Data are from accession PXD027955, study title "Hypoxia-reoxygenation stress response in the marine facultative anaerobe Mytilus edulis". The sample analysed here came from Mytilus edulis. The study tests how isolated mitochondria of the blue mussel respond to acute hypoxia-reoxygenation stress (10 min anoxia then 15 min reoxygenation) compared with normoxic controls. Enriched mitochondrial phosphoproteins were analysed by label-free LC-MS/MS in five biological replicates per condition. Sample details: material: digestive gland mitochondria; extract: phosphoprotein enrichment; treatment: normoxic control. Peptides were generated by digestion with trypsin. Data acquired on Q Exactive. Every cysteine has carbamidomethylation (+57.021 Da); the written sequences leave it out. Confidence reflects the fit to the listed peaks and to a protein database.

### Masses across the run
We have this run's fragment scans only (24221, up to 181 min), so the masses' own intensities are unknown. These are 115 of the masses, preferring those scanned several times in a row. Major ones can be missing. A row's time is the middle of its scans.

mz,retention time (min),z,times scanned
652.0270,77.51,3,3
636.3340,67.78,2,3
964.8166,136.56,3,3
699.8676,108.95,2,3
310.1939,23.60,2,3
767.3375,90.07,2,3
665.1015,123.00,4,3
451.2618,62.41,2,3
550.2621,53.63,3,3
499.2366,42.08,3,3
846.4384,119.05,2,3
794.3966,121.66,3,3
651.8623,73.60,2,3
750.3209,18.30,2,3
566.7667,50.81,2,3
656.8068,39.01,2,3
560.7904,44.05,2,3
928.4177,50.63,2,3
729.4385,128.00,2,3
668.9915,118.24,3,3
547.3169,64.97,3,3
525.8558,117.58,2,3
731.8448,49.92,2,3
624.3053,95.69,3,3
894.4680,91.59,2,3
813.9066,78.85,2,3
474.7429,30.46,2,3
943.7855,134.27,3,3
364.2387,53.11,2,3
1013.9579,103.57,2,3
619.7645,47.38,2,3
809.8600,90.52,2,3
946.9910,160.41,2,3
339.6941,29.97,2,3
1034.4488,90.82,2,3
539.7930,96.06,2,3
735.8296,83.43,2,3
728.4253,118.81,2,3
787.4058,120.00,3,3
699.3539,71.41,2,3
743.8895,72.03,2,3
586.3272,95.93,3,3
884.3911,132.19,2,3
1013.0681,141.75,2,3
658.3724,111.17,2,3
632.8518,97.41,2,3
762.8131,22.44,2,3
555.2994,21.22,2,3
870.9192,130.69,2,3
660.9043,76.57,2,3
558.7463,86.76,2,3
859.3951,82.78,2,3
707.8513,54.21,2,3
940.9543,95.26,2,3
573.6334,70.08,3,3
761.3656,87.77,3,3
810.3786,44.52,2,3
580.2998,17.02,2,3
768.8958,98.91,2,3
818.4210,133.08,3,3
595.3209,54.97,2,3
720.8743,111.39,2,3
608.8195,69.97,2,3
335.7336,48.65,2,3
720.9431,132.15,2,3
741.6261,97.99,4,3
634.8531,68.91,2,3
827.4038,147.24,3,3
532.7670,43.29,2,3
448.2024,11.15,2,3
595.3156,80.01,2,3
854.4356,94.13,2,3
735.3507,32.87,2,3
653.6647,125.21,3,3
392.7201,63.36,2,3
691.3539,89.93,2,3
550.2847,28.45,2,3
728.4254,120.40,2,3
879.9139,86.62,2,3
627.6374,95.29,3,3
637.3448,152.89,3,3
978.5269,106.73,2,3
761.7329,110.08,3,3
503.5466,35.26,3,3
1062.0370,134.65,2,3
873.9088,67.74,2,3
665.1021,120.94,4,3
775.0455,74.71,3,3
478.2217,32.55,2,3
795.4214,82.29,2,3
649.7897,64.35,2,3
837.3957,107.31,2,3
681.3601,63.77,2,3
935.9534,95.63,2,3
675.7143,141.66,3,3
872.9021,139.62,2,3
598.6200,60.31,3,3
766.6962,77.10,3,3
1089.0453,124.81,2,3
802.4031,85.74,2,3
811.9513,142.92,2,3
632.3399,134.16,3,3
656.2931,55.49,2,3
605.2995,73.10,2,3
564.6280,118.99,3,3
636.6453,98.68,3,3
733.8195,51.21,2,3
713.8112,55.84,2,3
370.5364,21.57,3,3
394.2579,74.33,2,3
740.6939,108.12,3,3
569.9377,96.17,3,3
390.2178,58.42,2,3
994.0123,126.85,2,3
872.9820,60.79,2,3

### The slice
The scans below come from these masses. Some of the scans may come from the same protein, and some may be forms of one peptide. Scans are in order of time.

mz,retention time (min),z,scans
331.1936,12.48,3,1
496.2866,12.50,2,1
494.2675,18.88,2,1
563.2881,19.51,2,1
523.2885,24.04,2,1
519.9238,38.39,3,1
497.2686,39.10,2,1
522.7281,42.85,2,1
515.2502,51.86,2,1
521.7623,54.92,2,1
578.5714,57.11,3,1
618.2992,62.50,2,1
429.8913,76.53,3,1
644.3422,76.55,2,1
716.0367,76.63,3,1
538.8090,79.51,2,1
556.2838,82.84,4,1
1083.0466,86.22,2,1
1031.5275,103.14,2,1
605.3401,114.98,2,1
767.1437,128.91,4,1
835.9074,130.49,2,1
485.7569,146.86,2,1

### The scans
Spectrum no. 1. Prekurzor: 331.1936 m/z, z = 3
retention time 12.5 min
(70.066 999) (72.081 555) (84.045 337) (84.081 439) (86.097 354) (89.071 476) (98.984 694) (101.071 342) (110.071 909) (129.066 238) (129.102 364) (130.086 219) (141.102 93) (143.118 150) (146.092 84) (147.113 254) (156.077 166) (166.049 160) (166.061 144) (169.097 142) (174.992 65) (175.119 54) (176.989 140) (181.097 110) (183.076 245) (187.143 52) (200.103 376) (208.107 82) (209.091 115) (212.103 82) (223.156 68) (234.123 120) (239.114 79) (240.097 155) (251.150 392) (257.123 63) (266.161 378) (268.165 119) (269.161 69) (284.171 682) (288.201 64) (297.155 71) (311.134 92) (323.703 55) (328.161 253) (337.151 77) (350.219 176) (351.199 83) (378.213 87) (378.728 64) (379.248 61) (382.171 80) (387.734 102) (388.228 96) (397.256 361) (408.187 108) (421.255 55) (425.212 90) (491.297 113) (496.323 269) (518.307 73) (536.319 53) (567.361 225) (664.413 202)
Fragment ions: 147.113 = y(1), 284.171 = y(2), 397.256 = y(3), 496.323 = y(4), 567.361 = y(5), 664.413 = y(6), 200.103 = b(2), 328.161 = b(3), 425.212 = b(4), 129.102 = y(1)-H2O, 130.086 = y(1)-NH3, 266.161 = y(2)-H2O, 379.248 = y(3)-H2O, 388.228 = y(7)-NH3^2+, 183.076 = b(2)-NH3, 311.134 = b(3)-NH3, 408.187 = b(4)-NH3, 141.102 = int. PA-CO, 169.097 = int. PA, 223.156 = int. IH-CO, 251.150 = int. IH, 257.123 = int. QQ, 268.165 = int. PAV, 297.155 = int. QPA, 350.219 = int. VIH, 421.255 = int. AVIH, 518.307 = int. PAVIH, 70.066 = immonium P, 72.081 = immonium V, 84.045 = immonium Q-NH3, 84.081 = immonium K-NH3, 86.097 = immonium L/I, 101.071 = immonium Q, 110.071 = immonium H
What it could be:
#1 AQQPAVIHK 99%

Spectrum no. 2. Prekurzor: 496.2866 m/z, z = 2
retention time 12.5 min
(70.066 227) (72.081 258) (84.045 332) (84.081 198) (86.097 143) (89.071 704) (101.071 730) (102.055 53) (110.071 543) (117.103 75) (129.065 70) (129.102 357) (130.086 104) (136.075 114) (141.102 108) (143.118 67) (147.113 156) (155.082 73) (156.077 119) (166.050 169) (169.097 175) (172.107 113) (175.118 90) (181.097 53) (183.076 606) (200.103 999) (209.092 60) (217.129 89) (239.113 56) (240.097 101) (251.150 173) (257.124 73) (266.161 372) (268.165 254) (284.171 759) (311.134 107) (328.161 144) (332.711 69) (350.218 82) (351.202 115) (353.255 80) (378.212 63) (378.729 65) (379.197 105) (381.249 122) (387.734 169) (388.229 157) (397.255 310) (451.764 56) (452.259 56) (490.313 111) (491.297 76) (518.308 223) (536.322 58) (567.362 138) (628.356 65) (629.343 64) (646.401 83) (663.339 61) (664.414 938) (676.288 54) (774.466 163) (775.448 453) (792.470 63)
The same neutral mass as scan 1, at another charge and at about the same time. Recurring here: scan 1's b(2), b(3), y(1), y(2), y(3), y(5) and y(6).
Fragment ions: 147.113 = y(1), 284.171 = y(2), 397.255 = y(3), 567.362 = y(5), 664.414 = y(6), 332.711 = y(6)^2+, 792.470 = y(7), 200.103 = b(2), 328.161 = b(3), 129.102 = y(1)-H2O, 130.086 = y(1)-NH3, 266.161 = y(2)-H2O, 775.448 = y(7)-NH3, 388.229 = y(7)-NH3^2+, 452.259 = y(8)-NH3^2+, 183.076 = b(2)-NH3, 311.134 = b(3)-NH3, 172.107 = a(2), 141.102 = int. PA-CO, 169.097 = int. PA, 251.150 = int. IH, 257.124 = int. QQ, 268.165 = int. PAV, 350.218 = int. VIH, 381.249 = int. PAVI, 518.308 = int. PAVIH, 70.066 = immonium P, 72.081 = immonium V, 84.045 = immonium Q-NH3, 84.081 = immonium K-NH3, 86.097 = immonium L/I, 101.071 = immonium Q, 110.071 = immonium H
What it could be:
#1 AQQPAVIHK 99%

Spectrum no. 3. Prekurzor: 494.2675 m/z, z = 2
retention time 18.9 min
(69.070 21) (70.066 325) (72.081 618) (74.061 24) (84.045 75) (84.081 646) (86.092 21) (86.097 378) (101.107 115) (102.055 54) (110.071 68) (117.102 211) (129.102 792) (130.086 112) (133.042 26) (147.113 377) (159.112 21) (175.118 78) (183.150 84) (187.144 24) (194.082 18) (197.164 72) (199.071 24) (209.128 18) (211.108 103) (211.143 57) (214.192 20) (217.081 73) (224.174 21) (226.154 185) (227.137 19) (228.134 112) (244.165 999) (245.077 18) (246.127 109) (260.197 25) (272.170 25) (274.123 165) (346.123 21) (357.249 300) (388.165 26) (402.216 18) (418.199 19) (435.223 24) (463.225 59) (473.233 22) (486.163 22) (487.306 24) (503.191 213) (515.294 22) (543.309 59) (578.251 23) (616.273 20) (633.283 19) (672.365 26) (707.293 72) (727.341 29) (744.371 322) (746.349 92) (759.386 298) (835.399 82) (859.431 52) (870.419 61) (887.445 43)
Fragment ions: 147.113 = y(1), 244.165 = y(2), 473.233 = y(4), 746.349 = y(6), 859.431 = y(7), 402.216 = b(3), 744.371 = b(6), 129.102 = y(1)-H2O, 130.086 = y(1)-NH3, 226.154 = y(2)-H2O, 227.137 = y(2)-NH3, 224.174 = b(2)-H2O, 727.341 = b(6)-NH3, 101.107 = a(1), 214.192 = a(2), 388.165 = int. CLN, 503.191 = int. CLND, 70.066 = immonium P, 84.081 = immonium K-NH3, 86.097 = immonium L/I, 133.042 = immonium C(cam)
What it could be:
#1 KICLNDPK 99%

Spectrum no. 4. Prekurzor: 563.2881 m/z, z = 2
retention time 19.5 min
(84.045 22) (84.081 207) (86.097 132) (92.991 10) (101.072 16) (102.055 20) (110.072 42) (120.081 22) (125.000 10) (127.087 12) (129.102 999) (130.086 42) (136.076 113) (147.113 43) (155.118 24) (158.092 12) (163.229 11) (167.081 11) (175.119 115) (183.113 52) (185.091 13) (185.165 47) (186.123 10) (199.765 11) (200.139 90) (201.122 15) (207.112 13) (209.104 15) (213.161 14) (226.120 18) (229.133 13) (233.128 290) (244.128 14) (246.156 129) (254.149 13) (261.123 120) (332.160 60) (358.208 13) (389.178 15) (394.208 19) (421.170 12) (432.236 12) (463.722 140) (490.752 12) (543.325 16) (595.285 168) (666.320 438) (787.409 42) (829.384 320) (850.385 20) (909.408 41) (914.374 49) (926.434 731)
Fragment ions: 175.119 = y(1), 246.156 = y(2), 595.285 = y(5), 666.320 = y(6), 829.384 = y(7), 926.434 = y(8), 463.722 = y(8)^2+, 200.139 = b(2), 158.092 = y(1)-NH3, 229.133 = y(2)-NH3, 909.408 = y(8)-NH3, 183.113 = b(2)-NH3, 233.128 = int. PY-CO, 261.123 = int. PY, 332.160 = int. PYA, 421.170 = int. AGYE, 84.045 = immonium E-H2O, 84.081 = immonium K-NH3, 102.055 = immonium E, 136.076 = immonium Y
What it could be:
#1 AKPYAGYEAR 99%

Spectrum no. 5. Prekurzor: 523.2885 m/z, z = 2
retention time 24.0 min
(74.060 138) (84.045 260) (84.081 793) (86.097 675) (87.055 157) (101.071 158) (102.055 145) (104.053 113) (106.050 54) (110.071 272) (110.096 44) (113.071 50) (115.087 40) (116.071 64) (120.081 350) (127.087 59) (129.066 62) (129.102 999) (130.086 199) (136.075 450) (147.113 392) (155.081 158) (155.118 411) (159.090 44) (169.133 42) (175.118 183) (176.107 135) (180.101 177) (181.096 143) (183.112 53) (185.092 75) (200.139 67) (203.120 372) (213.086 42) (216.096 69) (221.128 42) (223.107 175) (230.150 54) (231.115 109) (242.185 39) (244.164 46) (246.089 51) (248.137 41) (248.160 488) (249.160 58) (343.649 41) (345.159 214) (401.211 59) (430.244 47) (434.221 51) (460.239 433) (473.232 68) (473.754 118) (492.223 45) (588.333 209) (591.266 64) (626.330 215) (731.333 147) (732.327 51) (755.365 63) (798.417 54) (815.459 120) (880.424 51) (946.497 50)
Fragment ions: 147.113 = y(1), 248.160 = y(2), 460.239 = y(4), 588.333 = y(5), 815.459 = y(7), 946.497 = y(8), 473.754 = y(8)^2+, 231.115 = b(2), 345.159 = b(3), 798.417 = b(7), 129.102 = y(1)-H2O, 130.086 = y(1)-NH3, 230.150 = y(2)-H2O, 203.120 = a(2), 74.060 = immonium T, 84.081 = immonium K-NH3, 86.097 = immonium L/I, 87.055 = immonium N, 104.053 = immonium M
What it could be:
#1 VMNIKPDTK 99%

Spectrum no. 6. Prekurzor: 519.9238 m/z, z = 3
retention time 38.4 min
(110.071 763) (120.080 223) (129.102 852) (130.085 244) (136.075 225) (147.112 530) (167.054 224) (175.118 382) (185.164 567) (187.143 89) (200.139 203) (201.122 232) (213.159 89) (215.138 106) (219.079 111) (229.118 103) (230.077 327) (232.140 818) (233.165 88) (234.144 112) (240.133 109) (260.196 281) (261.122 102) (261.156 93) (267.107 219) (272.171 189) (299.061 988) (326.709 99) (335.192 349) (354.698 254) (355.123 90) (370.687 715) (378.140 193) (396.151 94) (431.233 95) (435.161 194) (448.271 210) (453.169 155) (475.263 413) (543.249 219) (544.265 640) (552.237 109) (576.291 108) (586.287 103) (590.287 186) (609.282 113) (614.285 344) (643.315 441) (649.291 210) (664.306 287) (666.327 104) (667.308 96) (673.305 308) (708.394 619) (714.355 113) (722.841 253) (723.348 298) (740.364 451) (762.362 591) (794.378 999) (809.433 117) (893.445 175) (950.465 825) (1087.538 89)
Fragment ions: 175.118 = y(1), 232.140 = y(2), 475.263 = y(4), 590.287 = y(5), 794.378 = y(7), 893.445 = y(8), 950.465 = y(9), 544.265 = y(10)^2+, 673.305 = y(12)^2+, 722.841 = y(13)^2+, 213.159 = b(2), 664.306 = y(12)-H2O^2+, 185.164 = a(2), 378.140 = int. EEH-H2O, 396.151 = int. EEH, 453.169 = int. EEHG, 110.071 = immonium H, 120.080 = immonium F, 723.348 = y(13)^2+ isotope
What it could be:
#1 IVEEHGVGFDKDGR 90%

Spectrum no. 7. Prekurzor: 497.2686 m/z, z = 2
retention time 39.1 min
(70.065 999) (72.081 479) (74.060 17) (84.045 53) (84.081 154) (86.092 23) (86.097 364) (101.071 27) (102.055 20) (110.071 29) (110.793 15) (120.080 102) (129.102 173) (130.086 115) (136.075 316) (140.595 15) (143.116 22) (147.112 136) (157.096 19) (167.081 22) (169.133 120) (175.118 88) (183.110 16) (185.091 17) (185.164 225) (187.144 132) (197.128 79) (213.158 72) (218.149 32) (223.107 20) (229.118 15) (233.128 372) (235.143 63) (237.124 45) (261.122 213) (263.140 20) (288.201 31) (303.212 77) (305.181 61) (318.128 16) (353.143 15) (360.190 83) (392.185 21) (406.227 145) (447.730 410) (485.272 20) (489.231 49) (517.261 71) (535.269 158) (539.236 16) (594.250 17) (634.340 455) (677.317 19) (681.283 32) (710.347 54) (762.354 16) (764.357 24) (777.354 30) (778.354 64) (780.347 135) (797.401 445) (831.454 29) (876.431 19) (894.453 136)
Fragment ions: 147.112 = y(1), 218.149 = y(2), 305.181 = y(3), 406.227 = y(4), 535.269 = y(5), 634.340 = y(6), 797.401 = y(7), 894.453 = y(8), 447.730 = y(8)^2+, 197.128 = b(2), 360.190 = b(3), 129.102 = y(1)-H2O, 130.086 = y(1)-NH3, 517.261 = y(5)-H2O, 169.133 = a(2), 229.118 = int. VE, 233.128 = int. PY-CO, 235.143 = int. YV-CO, 261.122 = int. PY, 263.140 = int. YV, 318.128 = int. ETS, 489.231 = int. PYVE, 70.065 = immonium P, 72.081 = immonium V, 74.060 = immonium T, 84.045 = immonium E-H2O, 84.081 = immonium K-NH3, 102.055 = immonium E, 136.075 = immonium Y
What it could be:
#1 VPYVETSAK 99%

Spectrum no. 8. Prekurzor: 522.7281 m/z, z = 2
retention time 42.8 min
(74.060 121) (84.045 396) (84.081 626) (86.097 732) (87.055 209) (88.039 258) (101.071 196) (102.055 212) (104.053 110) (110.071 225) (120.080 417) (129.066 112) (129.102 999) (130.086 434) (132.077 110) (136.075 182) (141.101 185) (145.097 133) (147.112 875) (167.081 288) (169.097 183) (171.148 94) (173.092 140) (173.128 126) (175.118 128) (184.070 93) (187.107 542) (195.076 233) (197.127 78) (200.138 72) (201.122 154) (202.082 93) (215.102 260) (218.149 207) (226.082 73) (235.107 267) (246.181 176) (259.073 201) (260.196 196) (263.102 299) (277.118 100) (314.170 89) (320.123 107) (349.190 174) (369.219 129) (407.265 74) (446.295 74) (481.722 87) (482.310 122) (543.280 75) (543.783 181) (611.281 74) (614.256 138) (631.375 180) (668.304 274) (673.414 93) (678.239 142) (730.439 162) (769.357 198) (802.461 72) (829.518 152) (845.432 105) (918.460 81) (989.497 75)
Fragment ions: 147.112 = y(1), 218.149 = y(2), 349.190 = y(3), 611.281 = y(5), 668.304 = y(6), 769.357 = y(7), 129.102 = y(1)-H2O, 130.086 = y(1)-NH3, 200.138 = y(2)-H2O, 201.122 = y(2)-NH3, 259.073 = b(2)-NH3, 101.071 = a(1), 320.123 = int. GFD, 74.060 = immonium T, 84.045 = immonium Q-NH3, 84.081 = immonium K-NH3, 88.039 = immonium D, 104.053 = immonium M, 120.080 = immonium F
What it could be:
#1 QM[Oxidation]TGFDMAK 99%

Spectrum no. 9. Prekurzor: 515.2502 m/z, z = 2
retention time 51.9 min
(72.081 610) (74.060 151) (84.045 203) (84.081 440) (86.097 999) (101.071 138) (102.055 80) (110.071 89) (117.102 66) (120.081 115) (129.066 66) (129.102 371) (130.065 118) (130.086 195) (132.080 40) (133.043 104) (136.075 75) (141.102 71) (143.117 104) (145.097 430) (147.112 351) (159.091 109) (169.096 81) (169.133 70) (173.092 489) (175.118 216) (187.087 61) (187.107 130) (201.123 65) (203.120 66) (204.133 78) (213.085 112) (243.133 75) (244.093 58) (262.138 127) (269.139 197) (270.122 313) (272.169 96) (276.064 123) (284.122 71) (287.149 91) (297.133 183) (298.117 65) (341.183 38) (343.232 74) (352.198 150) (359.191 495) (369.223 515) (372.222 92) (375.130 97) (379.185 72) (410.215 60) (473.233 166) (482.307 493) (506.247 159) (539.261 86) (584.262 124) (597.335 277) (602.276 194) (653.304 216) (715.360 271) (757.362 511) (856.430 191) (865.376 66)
Fragment ions: 147.112 = y(1), 262.138 = y(2), 359.191 = y(3), 473.233 = y(4), 602.276 = y(5), 715.360 = y(6), 129.102 = y(1)-H2O, 130.086 = y(1)-NH3, 341.183 = y(3)-H2O, 584.262 = y(5)-H2O, 297.133 = b(2)-H2O, 298.117 = b(2)-NH3, 410.215 = b(3)-H2O, 539.261 = b(4)-H2O, 653.304 = b(5)-H2O, 865.376 = b(7)-H2O, 101.071 = a(1), 287.149 = a(2), 506.247 = prec-H2O^2+, 84.045 = immonium E-H2O, 84.081 = immonium K-NH3, 86.097 = immonium L/I, 102.055 = immonium E, 159.091 = immonium W
What it could be:
#1 QWIENPDK 90%
Likely also present: TAVCDIPPR (2+, m/z 514.76): 173.092 = b(2), 175.118 = y(1), 272.169 = y(2), 369.223 = y(3), 482.307 = y(4), 597.335 = y(5), 757.362 = y(6), 856.430 = y(7)

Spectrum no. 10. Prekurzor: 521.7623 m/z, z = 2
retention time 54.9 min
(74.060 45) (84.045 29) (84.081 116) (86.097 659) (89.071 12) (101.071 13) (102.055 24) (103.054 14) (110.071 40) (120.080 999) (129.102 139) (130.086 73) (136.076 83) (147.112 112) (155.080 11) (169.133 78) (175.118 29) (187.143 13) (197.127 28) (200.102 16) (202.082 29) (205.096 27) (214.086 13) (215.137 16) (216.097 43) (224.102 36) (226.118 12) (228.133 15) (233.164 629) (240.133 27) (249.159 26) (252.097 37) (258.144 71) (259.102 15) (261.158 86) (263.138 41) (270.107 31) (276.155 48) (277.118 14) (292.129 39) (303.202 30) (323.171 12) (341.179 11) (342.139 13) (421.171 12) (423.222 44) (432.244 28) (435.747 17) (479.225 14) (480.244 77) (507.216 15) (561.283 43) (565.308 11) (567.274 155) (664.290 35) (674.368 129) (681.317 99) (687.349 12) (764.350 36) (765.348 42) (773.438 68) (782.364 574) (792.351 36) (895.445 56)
Fragment ions: 147.112 = y(1), 276.155 = y(2), 423.222 = y(3), 480.244 = y(4), 567.274 = y(5), 681.317 = y(6), 782.364 = y(7), 895.445 = y(8), 261.158 = b(2), 129.102 = y(1)-H2O, 130.086 = y(1)-NH3, 258.144 = y(2)-H2O, 664.290 = y(6)-NH3, 764.350 = y(7)-H2O, 233.164 = a(2), 187.143 = int. IT-CO, 197.127 = int. IT-H2O, 202.082 = int. NS, 205.096 = int. GF, 215.137 = int. IT, 216.097 = int. TN, 259.102 = int. NSG, 277.118 = int. FE, 292.129 = int. SGF, 421.171 = int. SGFE, 74.060 = immonium T, 84.045 = immonium E-H2O, 84.081 = immonium K-NH3, 86.097 = immonium L/I, 102.055 = immonium E, 120.080 = immonium F
What it could be:
#1 FITNSGFEK 99%

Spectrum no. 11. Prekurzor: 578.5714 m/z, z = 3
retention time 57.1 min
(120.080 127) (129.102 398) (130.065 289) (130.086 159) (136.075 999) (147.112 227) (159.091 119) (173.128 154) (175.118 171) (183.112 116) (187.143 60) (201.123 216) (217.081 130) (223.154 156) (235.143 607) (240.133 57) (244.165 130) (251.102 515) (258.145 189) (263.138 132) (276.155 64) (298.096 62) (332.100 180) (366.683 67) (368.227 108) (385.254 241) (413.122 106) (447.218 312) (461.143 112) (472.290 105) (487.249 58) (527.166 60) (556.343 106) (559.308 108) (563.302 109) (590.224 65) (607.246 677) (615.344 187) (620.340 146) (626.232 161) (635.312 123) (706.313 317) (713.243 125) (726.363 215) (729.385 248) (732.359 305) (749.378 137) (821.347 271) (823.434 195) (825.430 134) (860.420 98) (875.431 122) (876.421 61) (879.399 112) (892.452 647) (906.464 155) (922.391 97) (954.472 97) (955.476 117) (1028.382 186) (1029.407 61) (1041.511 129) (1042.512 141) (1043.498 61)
Fragment ions: 147.112 = y(1), 276.155 = y(2), 447.218 = y(4), 607.246 = y(5), 706.313 = y(6), 821.347 = y(7), 922.391 = y(8), 626.232 = b(5), 1028.382 = b(8), 129.102 = y(1)-H2O, 130.086 = y(1)-NH3, 258.145 = y(2)-H2O, 590.224 = y(5)-NH3, 332.100 = int. CGN, 413.122 = int. CHD, 461.143 = int. CGNE, 527.166 = int. NCHD, 159.091 = immonium W
What it could be:
#1 VNCHDWTDVCGNEK 99%

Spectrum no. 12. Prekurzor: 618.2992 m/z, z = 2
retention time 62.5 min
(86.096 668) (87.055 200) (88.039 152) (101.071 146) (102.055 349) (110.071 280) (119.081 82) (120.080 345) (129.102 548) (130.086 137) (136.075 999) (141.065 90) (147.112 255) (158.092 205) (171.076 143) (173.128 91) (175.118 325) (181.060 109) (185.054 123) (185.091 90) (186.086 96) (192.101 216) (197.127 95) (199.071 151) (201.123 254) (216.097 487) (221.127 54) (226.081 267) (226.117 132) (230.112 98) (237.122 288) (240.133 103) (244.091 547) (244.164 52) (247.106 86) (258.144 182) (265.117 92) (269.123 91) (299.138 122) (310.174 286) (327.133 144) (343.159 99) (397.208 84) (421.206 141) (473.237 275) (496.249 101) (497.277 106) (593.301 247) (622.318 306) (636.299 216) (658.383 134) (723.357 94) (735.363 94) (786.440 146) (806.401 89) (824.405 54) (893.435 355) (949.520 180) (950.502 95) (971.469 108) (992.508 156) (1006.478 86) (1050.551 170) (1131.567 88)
Fragment ions: 147.112 = y(1), 310.174 = y(2), 473.237 = y(3), 636.299 = y(4), 735.363 = y(5), 806.401 = y(6), 893.435 = y(7), 992.508 = y(8), 244.091 = b(2), 343.159 = b(3), 129.102 = y(1)-H2O, 130.086 = y(1)-NH3, 226.081 = b(2)-H2O, 87.055 = a(1), 216.097 = a(2), 240.133 = int. VSA-H2O, 258.144 = int. VSA, 421.206 = int. SAVY, 102.055 = immonium E, 136.075 = immonium Y
What it could be:
#1 NEVSAVYYYK 99%

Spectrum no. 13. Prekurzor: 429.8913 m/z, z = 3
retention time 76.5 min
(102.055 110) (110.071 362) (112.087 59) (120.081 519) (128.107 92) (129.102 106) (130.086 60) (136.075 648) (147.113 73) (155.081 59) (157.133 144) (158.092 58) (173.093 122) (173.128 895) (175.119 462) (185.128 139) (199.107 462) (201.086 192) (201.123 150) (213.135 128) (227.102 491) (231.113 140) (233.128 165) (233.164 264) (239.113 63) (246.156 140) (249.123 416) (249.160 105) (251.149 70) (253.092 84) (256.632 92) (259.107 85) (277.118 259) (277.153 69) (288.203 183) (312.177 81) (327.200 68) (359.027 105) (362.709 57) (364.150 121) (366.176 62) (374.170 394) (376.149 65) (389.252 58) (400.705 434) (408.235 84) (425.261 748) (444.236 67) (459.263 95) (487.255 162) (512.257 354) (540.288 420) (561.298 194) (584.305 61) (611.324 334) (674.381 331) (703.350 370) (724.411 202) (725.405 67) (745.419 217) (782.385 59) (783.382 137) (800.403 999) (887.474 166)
Fragment ions: 175.119 = y(1), 246.156 = y(2), 512.257 = y(4), 256.632 = y(4)^2+, 611.324 = y(5), 724.411 = y(6), 362.709 = y(6)^2+, 887.474 = y(7), 444.236 = y(7)^2+, 201.123 = b(2), 158.092 = y(1)-NH3, 173.128 = a(2), 364.150 = int. AEY, 366.176 = int. VHE, 102.055 = immonium E, 110.071 = immonium H, 112.087 = immonium R-NH3, 136.075 = immonium Y
What it could be:
#1 SIAEYLVHEAR 90%

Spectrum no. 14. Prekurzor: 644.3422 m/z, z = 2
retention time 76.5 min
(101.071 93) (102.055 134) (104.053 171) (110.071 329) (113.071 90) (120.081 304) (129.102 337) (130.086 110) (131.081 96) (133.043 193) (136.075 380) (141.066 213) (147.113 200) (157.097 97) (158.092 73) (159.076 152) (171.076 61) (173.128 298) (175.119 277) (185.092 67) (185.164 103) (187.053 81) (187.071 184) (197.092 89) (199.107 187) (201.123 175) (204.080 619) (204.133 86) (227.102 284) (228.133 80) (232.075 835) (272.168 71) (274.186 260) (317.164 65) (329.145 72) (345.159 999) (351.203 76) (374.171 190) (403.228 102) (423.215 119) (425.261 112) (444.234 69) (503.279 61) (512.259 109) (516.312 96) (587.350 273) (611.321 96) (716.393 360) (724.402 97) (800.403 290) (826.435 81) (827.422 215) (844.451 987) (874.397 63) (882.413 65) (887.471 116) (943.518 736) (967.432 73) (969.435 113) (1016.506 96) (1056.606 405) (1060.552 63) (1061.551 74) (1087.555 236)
Same neutral mass as scan 13, in a different charge state and at about the same time. Recurring here: that scan's b(2), y(1), y(4), y(5), y(6), y(7) and y(7)^2+.
Fragment ions: 175.119 = y(1), 512.259 = y(4), 611.321 = y(5), 724.402 = y(6), 887.471 = y(7), 444.234 = y(7)^2+, 1016.506 = y(8), 1087.555 = y(9), 201.123 = b(2), 158.092 = y(1)-NH3, 173.128 = a(2), 102.055 = immonium E, 110.071 = immonium H, 136.075 = immonium Y
What it could be:
#1 SIAEYLVHEAR 90%

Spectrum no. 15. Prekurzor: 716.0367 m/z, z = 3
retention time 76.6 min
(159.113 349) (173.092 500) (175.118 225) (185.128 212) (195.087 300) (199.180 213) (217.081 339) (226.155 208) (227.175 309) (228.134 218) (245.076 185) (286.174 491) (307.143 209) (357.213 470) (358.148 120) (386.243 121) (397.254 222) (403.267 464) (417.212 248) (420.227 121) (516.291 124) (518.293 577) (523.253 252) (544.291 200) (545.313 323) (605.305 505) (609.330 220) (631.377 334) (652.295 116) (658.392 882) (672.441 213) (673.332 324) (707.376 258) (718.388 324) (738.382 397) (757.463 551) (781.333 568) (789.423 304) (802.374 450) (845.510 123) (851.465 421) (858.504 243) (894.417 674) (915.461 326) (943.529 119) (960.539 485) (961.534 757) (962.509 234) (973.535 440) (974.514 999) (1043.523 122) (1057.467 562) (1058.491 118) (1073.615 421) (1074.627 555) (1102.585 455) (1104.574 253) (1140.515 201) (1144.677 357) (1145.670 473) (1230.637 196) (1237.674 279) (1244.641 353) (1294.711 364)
Fragment ions: 397.254 = y(3), 544.291 = y(4), 673.332 = y(5), 802.374 = y(6), 915.461 = y(7), 1043.523 = y(8), 226.155 = b(2), 545.313 = b(5), 658.392 = b(6), 757.463 = b(7), 858.504 = b(8), 973.535 = b(9), 1102.585 = b(10), 1230.637 = b(11), 738.382 = y(6)-CH4SO, 851.465 = y(7)-CH4SO, 417.212 = int. PTFA
What it could be:
#1 KPTFALVTDEQLEEM[Oxidation]HLK as its M+1 isotope 99%

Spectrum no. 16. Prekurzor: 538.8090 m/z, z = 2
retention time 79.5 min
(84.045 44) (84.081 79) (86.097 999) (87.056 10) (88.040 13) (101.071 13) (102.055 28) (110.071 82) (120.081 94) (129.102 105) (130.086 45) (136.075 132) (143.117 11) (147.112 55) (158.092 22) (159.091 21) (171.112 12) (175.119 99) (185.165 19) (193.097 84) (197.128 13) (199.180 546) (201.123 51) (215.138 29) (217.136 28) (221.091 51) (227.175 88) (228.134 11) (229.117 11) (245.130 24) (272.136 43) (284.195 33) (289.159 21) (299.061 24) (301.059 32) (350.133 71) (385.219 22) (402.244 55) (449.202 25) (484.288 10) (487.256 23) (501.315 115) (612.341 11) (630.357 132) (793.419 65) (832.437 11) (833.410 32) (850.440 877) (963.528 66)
Fragment ions: 175.119 = y(1), 289.159 = y(2), 402.244 = y(3), 501.315 = y(4), 630.357 = y(5), 793.419 = y(6), 850.440 = y(7), 963.528 = y(8), 227.175 = b(2), 284.195 = b(3), 158.092 = y(1)-NH3, 272.136 = y(2)-NH3, 385.219 = y(3)-NH3, 484.288 = y(4)-NH3, 612.341 = y(5)-H2O, 832.437 = y(7)-H2O, 833.410 = y(7)-NH3, 199.180 = a(2), 143.117 = int. IG-CO, 171.112 = int. IG, 193.097 = int. GY-CO, 201.123 = int. EV-CO, 221.091 = int. GY, 228.134 = int. IN, 229.117 = int. EV, 350.133 = int. GYE, 449.202 = int. GYEV, 84.045 = immonium E-H2O, 86.097 = immonium L/I, 87.056 = immonium N, 102.055 = immonium E, 136.075 = immonium Y
What it could be:
#1 LIGYEVINR 99%

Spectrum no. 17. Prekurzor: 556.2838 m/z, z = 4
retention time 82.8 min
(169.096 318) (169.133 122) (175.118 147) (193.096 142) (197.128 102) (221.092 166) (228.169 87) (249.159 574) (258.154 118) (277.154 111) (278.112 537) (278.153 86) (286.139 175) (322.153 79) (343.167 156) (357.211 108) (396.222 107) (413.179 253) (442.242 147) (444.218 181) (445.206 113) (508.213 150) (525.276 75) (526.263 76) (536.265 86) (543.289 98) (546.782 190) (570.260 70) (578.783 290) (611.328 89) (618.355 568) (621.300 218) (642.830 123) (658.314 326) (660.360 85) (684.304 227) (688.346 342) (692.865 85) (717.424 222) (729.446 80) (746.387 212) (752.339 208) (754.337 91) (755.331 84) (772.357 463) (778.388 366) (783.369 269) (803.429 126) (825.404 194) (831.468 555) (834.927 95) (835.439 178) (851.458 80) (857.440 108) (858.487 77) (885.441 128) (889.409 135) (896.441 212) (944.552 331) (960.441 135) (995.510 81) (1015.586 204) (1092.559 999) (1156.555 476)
Fragment ions: 175.118 = y(1), 322.153 = y(2), 508.213 = y(4), 621.300 = y(5), 752.339 = y(6), 889.409 = y(7), 445.206 = y(7)^2+, 960.441 = y(8), 1156.555 = y(10), 578.783 = y(10)^2+, 642.830 = y(11)^2+, 778.388 = y(14)^2+, 834.927 = y(15)^2+, 277.154 = b(2), 258.154 = y(2)-CH4SO, 444.218 = y(4)-CH4SO, 688.346 = y(6)-CH4SO, 825.404 = y(7)-CH4SO, 896.441 = y(8)-CH4SO, 995.510 = y(9)-CH4SO, 1092.559 = y(10)-CH4SO, 546.782 = y(10)-CH4SO^2+, 746.387 = y(14)-CH4SO^2+, 249.159 = a(2), 278.112 = int. YGG, 286.139 = int. IGD, 536.265 = int. PVAHM
What it could be:
#1 IYGGYIGDVKPVAHMIGEM[Oxidation]R 99%

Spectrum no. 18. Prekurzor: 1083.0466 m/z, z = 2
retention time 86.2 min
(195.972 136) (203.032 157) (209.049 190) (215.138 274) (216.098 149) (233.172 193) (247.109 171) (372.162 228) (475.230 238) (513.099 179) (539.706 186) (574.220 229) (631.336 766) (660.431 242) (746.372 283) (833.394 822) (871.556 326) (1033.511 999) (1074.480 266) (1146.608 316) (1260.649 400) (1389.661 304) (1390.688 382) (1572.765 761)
Fragment ions: 631.336 = y(6), 746.372 = y(7), 833.394 = y(8), 1033.511 = y(10), 1146.608 = y(11), 1260.649 = y(12), 1389.661 = y(13), 215.138 = b(2), 1572.765 = b(15)-H2O, 216.098 = int. SQ, 247.109 = int. VM[Oxidation]
What it could be:
#1 LTSQVM[Oxidation]VENLSISDGQEGIK as its M+1 isotope 90%

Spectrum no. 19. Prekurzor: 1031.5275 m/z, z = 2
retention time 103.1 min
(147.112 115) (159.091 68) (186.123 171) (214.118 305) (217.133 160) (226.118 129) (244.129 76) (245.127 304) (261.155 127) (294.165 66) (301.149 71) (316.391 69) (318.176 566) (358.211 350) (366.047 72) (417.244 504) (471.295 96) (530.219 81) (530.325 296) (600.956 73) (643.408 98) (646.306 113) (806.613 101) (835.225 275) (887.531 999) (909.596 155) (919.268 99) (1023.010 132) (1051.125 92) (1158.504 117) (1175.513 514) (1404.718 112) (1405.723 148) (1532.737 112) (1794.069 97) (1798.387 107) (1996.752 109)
Fragment ions: 147.112 = y(1), 261.155 = y(2), 318.176 = y(3), 417.244 = y(4), 530.325 = y(5), 643.408 = y(6), 887.531 = y(8), 214.118 = b(2), 530.219 = b(5), 1175.513 = b(11), 244.129 = y(2)-NH3, 301.149 = y(3)-NH3, 186.123 = a(2), 1023.010 = prec-NH3^2+, 217.133 = int. PF-CO, 245.127 = int. PF, 358.211 = int. IPF, 471.295 = int. IPFL
What it could be:
#1 NVNSDKSDDSIPFLLVGNK 99%

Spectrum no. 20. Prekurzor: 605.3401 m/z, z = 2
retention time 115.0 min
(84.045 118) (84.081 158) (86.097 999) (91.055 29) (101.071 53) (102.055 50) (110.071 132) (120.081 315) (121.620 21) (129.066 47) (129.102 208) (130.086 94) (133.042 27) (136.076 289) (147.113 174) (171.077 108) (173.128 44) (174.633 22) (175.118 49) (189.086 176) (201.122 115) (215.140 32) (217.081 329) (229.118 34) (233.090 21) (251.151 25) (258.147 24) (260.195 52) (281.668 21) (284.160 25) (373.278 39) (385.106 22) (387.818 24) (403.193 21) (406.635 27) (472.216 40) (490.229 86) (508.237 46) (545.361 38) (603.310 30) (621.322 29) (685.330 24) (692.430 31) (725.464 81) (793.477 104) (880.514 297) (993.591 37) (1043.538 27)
Fragment ions: 147.113 = y(1), 260.195 = y(2), 373.278 = y(3), 545.361 = y(5), 692.430 = y(6), 793.477 = y(7), 880.514 = y(8), 993.591 = y(9), 217.081 = b(2), 129.102 = y(1)-H2O, 130.086 = y(1)-NH3, 189.086 = a(2), 173.128 = int. IS-CO, 201.122 = int. IS, 229.118 = int. DI, 84.081 = immonium K-NH3, 86.097 = immonium L/I, 120.081 = immonium F
What it could be:
#1 TDISTFTAILK 99%

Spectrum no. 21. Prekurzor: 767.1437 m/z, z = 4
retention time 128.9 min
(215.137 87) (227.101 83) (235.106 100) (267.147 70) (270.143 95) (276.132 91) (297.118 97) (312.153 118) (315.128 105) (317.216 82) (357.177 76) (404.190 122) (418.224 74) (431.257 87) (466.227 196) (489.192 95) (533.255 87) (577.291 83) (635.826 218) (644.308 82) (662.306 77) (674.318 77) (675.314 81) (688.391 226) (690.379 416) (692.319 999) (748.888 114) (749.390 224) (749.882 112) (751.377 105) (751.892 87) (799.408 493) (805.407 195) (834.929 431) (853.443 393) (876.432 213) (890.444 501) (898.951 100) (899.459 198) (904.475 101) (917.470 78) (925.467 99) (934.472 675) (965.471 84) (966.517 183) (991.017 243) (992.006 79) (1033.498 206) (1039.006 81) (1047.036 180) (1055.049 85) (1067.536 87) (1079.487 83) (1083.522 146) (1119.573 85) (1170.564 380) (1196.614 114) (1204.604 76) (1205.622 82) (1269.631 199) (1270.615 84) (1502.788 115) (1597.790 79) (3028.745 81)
Fragment ions: 317.216 = y(3), 431.257 = y(4), 688.391 = y(6), 904.475 = y(8), 748.888 = y(14)^2+, 1597.790 = y(15), 799.408 = y(15)^2+, 834.929 = y(16)^2+, 899.459 = y(17)^2+, 1119.573 = y(21)^2+, 533.255 = b(6), 1083.522 = b(10), 1196.614 = b(11), 890.444 = y(17)-H2O^2+, 1047.036 = y(20)-NH3^2+, 315.128 = b(4)-H2O, 662.306 = b(7)-H2O, 357.177 = int. ENI, 404.190 = int. FQQ, 749.390 = y(14)^2+ isotope
What it could be:
#1 SASSLSFFQQIAEATGGNVHKTDKENIGK as its M+1 isotope 90%

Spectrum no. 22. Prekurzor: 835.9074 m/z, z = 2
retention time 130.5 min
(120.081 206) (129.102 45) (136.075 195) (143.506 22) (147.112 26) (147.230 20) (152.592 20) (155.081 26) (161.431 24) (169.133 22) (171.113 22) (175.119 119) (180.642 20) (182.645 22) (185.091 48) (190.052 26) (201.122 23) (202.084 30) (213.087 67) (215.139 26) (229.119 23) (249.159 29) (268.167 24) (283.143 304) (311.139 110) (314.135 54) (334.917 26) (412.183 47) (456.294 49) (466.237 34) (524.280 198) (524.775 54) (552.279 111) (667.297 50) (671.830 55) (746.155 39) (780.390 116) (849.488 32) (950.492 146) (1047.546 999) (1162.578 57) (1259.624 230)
Fragment ions: 175.119 = y(1), 552.279 = y(4), 667.297 = y(5), 780.390 = y(6), 950.492 = y(8), 1047.546 = y(9), 524.280 = y(9)^2+, 1162.578 = y(10), 1259.624 = y(11), 311.139 = b(2), 412.183 = b(3), 671.830 = y(12)-H2O^2+, 283.143 = a(2), 155.081 = int. PG, 171.113 = int. GL, 185.091 = int. PD-CO, 201.122 = int. LD-CO, 213.087 = int. PD, 229.119 = int. LD, 268.167 = int. PGL, 314.135 = int. TPD, 120.081 = immonium F, 136.075 = immonium Y
What it could be:
#1 FYTPDPGLLDEFTR 99%

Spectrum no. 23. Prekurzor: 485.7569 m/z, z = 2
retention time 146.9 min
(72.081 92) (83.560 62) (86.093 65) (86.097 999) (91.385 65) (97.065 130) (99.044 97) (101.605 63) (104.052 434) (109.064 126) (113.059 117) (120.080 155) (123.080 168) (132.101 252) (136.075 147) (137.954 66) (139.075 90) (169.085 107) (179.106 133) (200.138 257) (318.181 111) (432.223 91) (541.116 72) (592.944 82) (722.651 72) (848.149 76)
Fragment ions: 132.101 = y(1), 432.223 = b(4), 200.138 = a(2), 318.181 = int. IFG, 86.097 = immonium L/I, 104.052 = immonium M, 120.080 = immonium F, 136.075 = immonium Y
What it could be:
#1 NIFGIYMI 85%

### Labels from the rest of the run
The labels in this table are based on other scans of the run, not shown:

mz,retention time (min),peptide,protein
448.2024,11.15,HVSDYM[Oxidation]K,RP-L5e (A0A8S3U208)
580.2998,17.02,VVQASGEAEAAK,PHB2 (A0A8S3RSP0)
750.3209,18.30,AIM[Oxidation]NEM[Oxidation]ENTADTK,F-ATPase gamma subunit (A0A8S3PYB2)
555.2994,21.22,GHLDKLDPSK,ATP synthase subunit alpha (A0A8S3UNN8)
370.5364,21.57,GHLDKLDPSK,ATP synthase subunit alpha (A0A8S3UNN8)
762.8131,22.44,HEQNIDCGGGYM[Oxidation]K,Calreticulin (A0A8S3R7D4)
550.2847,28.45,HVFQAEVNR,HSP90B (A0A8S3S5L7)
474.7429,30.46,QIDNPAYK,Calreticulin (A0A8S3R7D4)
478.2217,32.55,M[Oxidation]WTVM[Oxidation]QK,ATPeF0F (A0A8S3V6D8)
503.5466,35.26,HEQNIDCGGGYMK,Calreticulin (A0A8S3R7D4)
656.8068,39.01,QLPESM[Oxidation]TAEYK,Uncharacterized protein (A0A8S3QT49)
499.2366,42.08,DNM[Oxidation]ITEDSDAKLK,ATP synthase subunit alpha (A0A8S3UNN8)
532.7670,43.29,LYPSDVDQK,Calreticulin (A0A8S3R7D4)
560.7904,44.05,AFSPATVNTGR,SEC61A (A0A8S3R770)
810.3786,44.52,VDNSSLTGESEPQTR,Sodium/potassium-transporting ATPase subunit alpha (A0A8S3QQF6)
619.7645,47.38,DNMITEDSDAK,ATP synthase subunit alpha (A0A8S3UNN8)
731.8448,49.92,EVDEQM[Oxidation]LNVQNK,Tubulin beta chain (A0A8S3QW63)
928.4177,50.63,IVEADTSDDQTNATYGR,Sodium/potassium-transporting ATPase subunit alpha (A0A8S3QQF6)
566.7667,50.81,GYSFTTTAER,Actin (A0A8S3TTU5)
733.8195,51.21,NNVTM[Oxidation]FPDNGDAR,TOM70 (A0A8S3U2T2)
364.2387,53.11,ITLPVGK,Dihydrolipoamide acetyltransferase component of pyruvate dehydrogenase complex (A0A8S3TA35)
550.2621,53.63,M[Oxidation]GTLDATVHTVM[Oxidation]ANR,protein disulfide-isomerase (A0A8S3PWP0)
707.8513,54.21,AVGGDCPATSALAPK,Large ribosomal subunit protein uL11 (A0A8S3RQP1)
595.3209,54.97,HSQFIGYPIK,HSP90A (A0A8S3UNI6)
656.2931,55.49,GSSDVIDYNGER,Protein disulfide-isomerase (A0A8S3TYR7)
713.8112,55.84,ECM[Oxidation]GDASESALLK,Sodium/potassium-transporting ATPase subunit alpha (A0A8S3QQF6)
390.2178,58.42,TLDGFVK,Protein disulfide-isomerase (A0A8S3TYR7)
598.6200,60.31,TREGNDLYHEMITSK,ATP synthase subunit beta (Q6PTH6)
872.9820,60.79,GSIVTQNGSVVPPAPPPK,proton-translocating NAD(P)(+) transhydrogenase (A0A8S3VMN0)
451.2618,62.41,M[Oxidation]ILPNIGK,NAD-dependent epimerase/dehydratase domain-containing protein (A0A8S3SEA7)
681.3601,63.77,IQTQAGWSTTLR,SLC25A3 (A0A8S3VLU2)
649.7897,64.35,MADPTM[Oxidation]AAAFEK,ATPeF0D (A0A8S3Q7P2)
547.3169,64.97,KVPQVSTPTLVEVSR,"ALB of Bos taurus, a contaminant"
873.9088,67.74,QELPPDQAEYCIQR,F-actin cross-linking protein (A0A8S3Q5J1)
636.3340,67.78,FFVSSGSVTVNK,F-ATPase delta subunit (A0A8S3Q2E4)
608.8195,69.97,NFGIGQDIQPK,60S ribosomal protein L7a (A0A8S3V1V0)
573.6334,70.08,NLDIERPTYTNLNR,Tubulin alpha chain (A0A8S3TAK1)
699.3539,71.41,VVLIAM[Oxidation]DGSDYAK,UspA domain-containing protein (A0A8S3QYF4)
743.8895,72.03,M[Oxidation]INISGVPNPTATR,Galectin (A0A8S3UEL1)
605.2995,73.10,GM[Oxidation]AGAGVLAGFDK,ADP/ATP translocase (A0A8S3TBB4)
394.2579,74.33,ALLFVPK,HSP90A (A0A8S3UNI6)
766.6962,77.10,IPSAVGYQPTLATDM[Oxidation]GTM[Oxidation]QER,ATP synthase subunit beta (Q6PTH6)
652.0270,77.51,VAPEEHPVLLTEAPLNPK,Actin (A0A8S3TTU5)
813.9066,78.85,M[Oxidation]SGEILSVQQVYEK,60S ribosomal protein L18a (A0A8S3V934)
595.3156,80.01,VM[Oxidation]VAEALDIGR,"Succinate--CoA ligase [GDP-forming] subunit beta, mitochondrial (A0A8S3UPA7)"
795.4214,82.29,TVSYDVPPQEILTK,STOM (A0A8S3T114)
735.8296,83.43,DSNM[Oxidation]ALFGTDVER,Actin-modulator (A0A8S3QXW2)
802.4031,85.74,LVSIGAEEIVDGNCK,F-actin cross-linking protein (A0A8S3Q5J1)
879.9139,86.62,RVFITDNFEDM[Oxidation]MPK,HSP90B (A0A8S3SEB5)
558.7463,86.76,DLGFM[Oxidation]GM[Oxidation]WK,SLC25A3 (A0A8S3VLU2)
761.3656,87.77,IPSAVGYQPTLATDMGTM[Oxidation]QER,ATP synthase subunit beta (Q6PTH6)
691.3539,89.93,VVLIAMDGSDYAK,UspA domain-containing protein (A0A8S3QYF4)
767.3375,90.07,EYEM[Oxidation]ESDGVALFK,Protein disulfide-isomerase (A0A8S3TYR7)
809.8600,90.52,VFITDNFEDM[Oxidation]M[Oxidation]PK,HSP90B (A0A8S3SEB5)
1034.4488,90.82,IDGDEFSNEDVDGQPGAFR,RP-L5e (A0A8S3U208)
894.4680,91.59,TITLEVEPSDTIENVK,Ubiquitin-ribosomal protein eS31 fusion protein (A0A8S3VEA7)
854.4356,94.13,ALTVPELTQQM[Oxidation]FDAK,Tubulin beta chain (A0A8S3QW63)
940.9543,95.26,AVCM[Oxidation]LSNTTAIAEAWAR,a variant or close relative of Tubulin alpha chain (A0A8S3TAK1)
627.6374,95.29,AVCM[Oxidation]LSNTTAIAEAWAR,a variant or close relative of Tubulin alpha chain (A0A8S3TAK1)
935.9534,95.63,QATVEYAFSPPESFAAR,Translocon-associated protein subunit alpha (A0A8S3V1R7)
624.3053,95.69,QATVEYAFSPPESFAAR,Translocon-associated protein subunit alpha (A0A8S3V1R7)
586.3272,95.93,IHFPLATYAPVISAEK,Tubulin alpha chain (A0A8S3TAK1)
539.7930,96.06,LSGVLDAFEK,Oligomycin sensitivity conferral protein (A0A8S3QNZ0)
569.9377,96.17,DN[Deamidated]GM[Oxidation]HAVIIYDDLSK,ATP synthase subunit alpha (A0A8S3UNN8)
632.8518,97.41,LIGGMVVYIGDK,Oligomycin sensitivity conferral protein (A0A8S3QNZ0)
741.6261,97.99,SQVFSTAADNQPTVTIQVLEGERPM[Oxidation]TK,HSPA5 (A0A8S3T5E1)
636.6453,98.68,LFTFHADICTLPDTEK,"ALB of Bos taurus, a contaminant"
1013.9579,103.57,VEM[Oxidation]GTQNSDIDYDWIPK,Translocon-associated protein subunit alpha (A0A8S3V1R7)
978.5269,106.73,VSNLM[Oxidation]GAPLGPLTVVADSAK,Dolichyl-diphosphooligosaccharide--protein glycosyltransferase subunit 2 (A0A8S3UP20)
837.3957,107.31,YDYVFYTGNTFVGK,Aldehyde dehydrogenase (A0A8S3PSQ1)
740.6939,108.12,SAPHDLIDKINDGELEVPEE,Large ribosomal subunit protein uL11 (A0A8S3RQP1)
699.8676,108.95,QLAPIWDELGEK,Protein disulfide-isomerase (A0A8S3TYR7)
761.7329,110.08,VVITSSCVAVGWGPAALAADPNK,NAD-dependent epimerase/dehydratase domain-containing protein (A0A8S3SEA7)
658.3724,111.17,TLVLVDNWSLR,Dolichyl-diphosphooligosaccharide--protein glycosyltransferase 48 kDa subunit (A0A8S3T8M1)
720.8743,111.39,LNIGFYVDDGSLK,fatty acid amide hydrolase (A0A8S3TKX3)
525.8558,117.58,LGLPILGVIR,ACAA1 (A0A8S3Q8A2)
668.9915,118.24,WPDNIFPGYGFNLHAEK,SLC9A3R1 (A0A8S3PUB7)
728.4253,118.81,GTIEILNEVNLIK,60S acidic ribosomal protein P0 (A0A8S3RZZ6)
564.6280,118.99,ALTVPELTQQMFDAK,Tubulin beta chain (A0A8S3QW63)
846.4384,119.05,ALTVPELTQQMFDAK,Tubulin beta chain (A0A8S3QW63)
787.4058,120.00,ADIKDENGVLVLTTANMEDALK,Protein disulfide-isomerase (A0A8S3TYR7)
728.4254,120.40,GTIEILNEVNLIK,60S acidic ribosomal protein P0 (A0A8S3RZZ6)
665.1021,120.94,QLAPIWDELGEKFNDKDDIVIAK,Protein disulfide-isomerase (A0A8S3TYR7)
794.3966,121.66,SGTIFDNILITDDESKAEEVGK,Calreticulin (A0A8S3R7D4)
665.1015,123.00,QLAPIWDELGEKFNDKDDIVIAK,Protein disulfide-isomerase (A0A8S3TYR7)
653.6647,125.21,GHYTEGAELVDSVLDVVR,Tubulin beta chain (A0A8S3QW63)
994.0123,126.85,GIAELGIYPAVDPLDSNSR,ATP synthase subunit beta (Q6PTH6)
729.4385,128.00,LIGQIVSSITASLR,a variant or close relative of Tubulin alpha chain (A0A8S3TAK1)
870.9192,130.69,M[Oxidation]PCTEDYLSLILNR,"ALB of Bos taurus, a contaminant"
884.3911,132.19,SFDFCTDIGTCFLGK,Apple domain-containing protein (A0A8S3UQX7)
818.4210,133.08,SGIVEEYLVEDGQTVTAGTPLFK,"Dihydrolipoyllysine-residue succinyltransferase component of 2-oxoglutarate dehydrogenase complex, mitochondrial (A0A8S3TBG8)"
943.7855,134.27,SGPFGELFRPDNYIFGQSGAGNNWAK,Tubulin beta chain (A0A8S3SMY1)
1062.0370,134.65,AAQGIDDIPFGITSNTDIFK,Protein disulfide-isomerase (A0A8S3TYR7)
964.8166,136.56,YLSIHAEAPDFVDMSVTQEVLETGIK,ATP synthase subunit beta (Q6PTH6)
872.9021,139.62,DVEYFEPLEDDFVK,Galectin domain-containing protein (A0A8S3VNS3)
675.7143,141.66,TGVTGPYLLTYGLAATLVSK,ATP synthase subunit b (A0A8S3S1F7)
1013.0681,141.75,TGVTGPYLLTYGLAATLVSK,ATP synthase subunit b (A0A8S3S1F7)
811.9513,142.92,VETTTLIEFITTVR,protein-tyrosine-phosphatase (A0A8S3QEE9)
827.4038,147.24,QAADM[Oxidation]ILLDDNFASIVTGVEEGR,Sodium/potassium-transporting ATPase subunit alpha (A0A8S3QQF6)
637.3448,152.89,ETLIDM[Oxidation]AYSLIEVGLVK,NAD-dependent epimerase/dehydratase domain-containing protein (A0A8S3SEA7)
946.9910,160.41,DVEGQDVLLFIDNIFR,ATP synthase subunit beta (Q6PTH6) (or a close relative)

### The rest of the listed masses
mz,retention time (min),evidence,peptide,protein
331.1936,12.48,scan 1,AQQPAVIHK,RALA (A0A8S3Q2M6)
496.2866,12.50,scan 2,AQQPAVIHK,RALA (A0A8S3Q2M6)
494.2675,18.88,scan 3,KICLNDPK,"Enoyl-CoA hydratase domain-containing protein 3, mitochondrial (A0A8S3TPF0)"
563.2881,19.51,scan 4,AKPYAGYEAR,Uncharacterized protein (A0A8S3QAL6)
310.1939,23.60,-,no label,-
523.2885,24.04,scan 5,VMNIKPDTK,mitogen-activated protein kinase kinase (A0A8S3VCR2)
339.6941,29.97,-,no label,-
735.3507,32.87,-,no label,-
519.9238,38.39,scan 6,IVEEHGVGFDKDGR,Thioredoxin domain-containing protein (A0A8S3T5W7)
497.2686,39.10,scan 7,VPYVETSAK,RALA (A0A8S3Q2M6)
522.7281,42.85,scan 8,QM[Oxidation]TGFDMAK,MRPS22 (A0A8S3S8V3)
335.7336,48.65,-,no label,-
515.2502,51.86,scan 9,QWIENPDK,Uncharacterized protein (A0A8S3QAL6)
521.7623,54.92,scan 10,FITNSGFEK,Uncharacterized protein (A0A8S3QAL6)
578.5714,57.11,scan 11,VNCHDWTDVCGNEK,Thioredoxin domain-containing protein (A0A8S3T5W7)
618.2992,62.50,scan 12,NEVSAVYYYK,Thioredoxin domain-containing protein (A0A8S3T5W7)
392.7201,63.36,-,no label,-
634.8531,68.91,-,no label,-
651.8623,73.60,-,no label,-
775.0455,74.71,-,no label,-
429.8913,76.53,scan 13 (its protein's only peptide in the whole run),SIAEYLVHEAR,Fatty acyl-CoA reductase (A0A8S3QUM1) (rests on one peptide)
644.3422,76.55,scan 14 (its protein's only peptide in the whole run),SIAEYLVHEAR,Fatty acyl-CoA reductase (A0A8S3QUM1) (rests on one peptide)
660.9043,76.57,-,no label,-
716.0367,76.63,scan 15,KPTFALVTDEQLEEM[Oxidation]HLK as its M+1 isotope,MRPS22 (A0A8S3S8V3)
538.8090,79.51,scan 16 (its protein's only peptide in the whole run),LIGYEVINR,VWFA domain-containing protein (A0A8S3QLE4) (rests on one peptide)
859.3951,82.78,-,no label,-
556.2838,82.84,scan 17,IYGGYIGDVKPVAHMIGEM[Oxidation]R,THD domain-containing protein (A0A8S3UIX5)
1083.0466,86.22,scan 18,LTSQVM[Oxidation]VENLSISDGQEGIK as its M+1 isotope,"Enoyl-CoA hydratase domain-containing protein 3, mitochondrial (A0A8S3TPF0)"
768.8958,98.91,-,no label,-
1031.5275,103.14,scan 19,NVNSDKSDDSIPFLLVGNK,RALA (A0A8S3Q2M6)
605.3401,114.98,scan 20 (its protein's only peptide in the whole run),TDISTFTAILK,UBR4 (A0A8S3RQ56) (rests on one peptide)
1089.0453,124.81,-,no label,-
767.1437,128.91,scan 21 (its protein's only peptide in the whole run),SASSLSFFQQIAEATGGNVHKTDKENIGK as its M+1 isotope,VWFA domain-containing protein (A0A8S3QLE4) (rests on one peptide)
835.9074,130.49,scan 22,FYTPDPGLLDEFTR,FARP2 (A0A8S3SGU1)
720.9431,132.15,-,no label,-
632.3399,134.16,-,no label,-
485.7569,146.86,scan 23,NIFGIYMI,THD domain-containing protein (A0A8S3UIX5)

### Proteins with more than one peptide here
- Scans 1, 2, 7 and 19: 3 peptides of RALA (MEDL_5912, A0A8S3Q2M6). These scans cover residues 41-49, 184-202 and 225-233 of its 277 residues.
- Scans 3 and 18: 2 peptides of Enoyl-CoA hydratase domain-containing protein 3, mitochondrial (MEDL_43579, A0A8S3TPF0). These scans cover residues 45-52 and 254-273 of its 1520 residues.
- Scans 4, 9 and 10: 3 peptides of Uncharacterized protein (MEDL_7805, A0A8S3QAL6). These scans cover residues 40-48, 161-168 and 209-218 of its 225 residues.
- Scans 6, 11 and 12: 3 peptides of Thioredoxin domain-containing protein (MEDL_39395, A0A8S3T5W7). These scans cover residues 17-26, 440-453 and 762-775 of its 864 residues.
- Scans 8 and 15: 2 peptides of MRPS22 (MEDL_27296, A0A8S3S8V3). These scans cover residues 58-66 and 78-95 of its 318 residues.
- Scans 16 and 21: 2 peptides of VWFA domain-containing protein (MEDL_12245, A0A8S3QLE4). These scans cover residues 573-601 and 1572-1580 of its 1782 residues.
- Scans 17 and 23: 2 peptides of THD domain-containing protein (MEDL_58070, A0A8S3UIX5). These scans cover residues 64-83 and 220-227 of its 227 residues.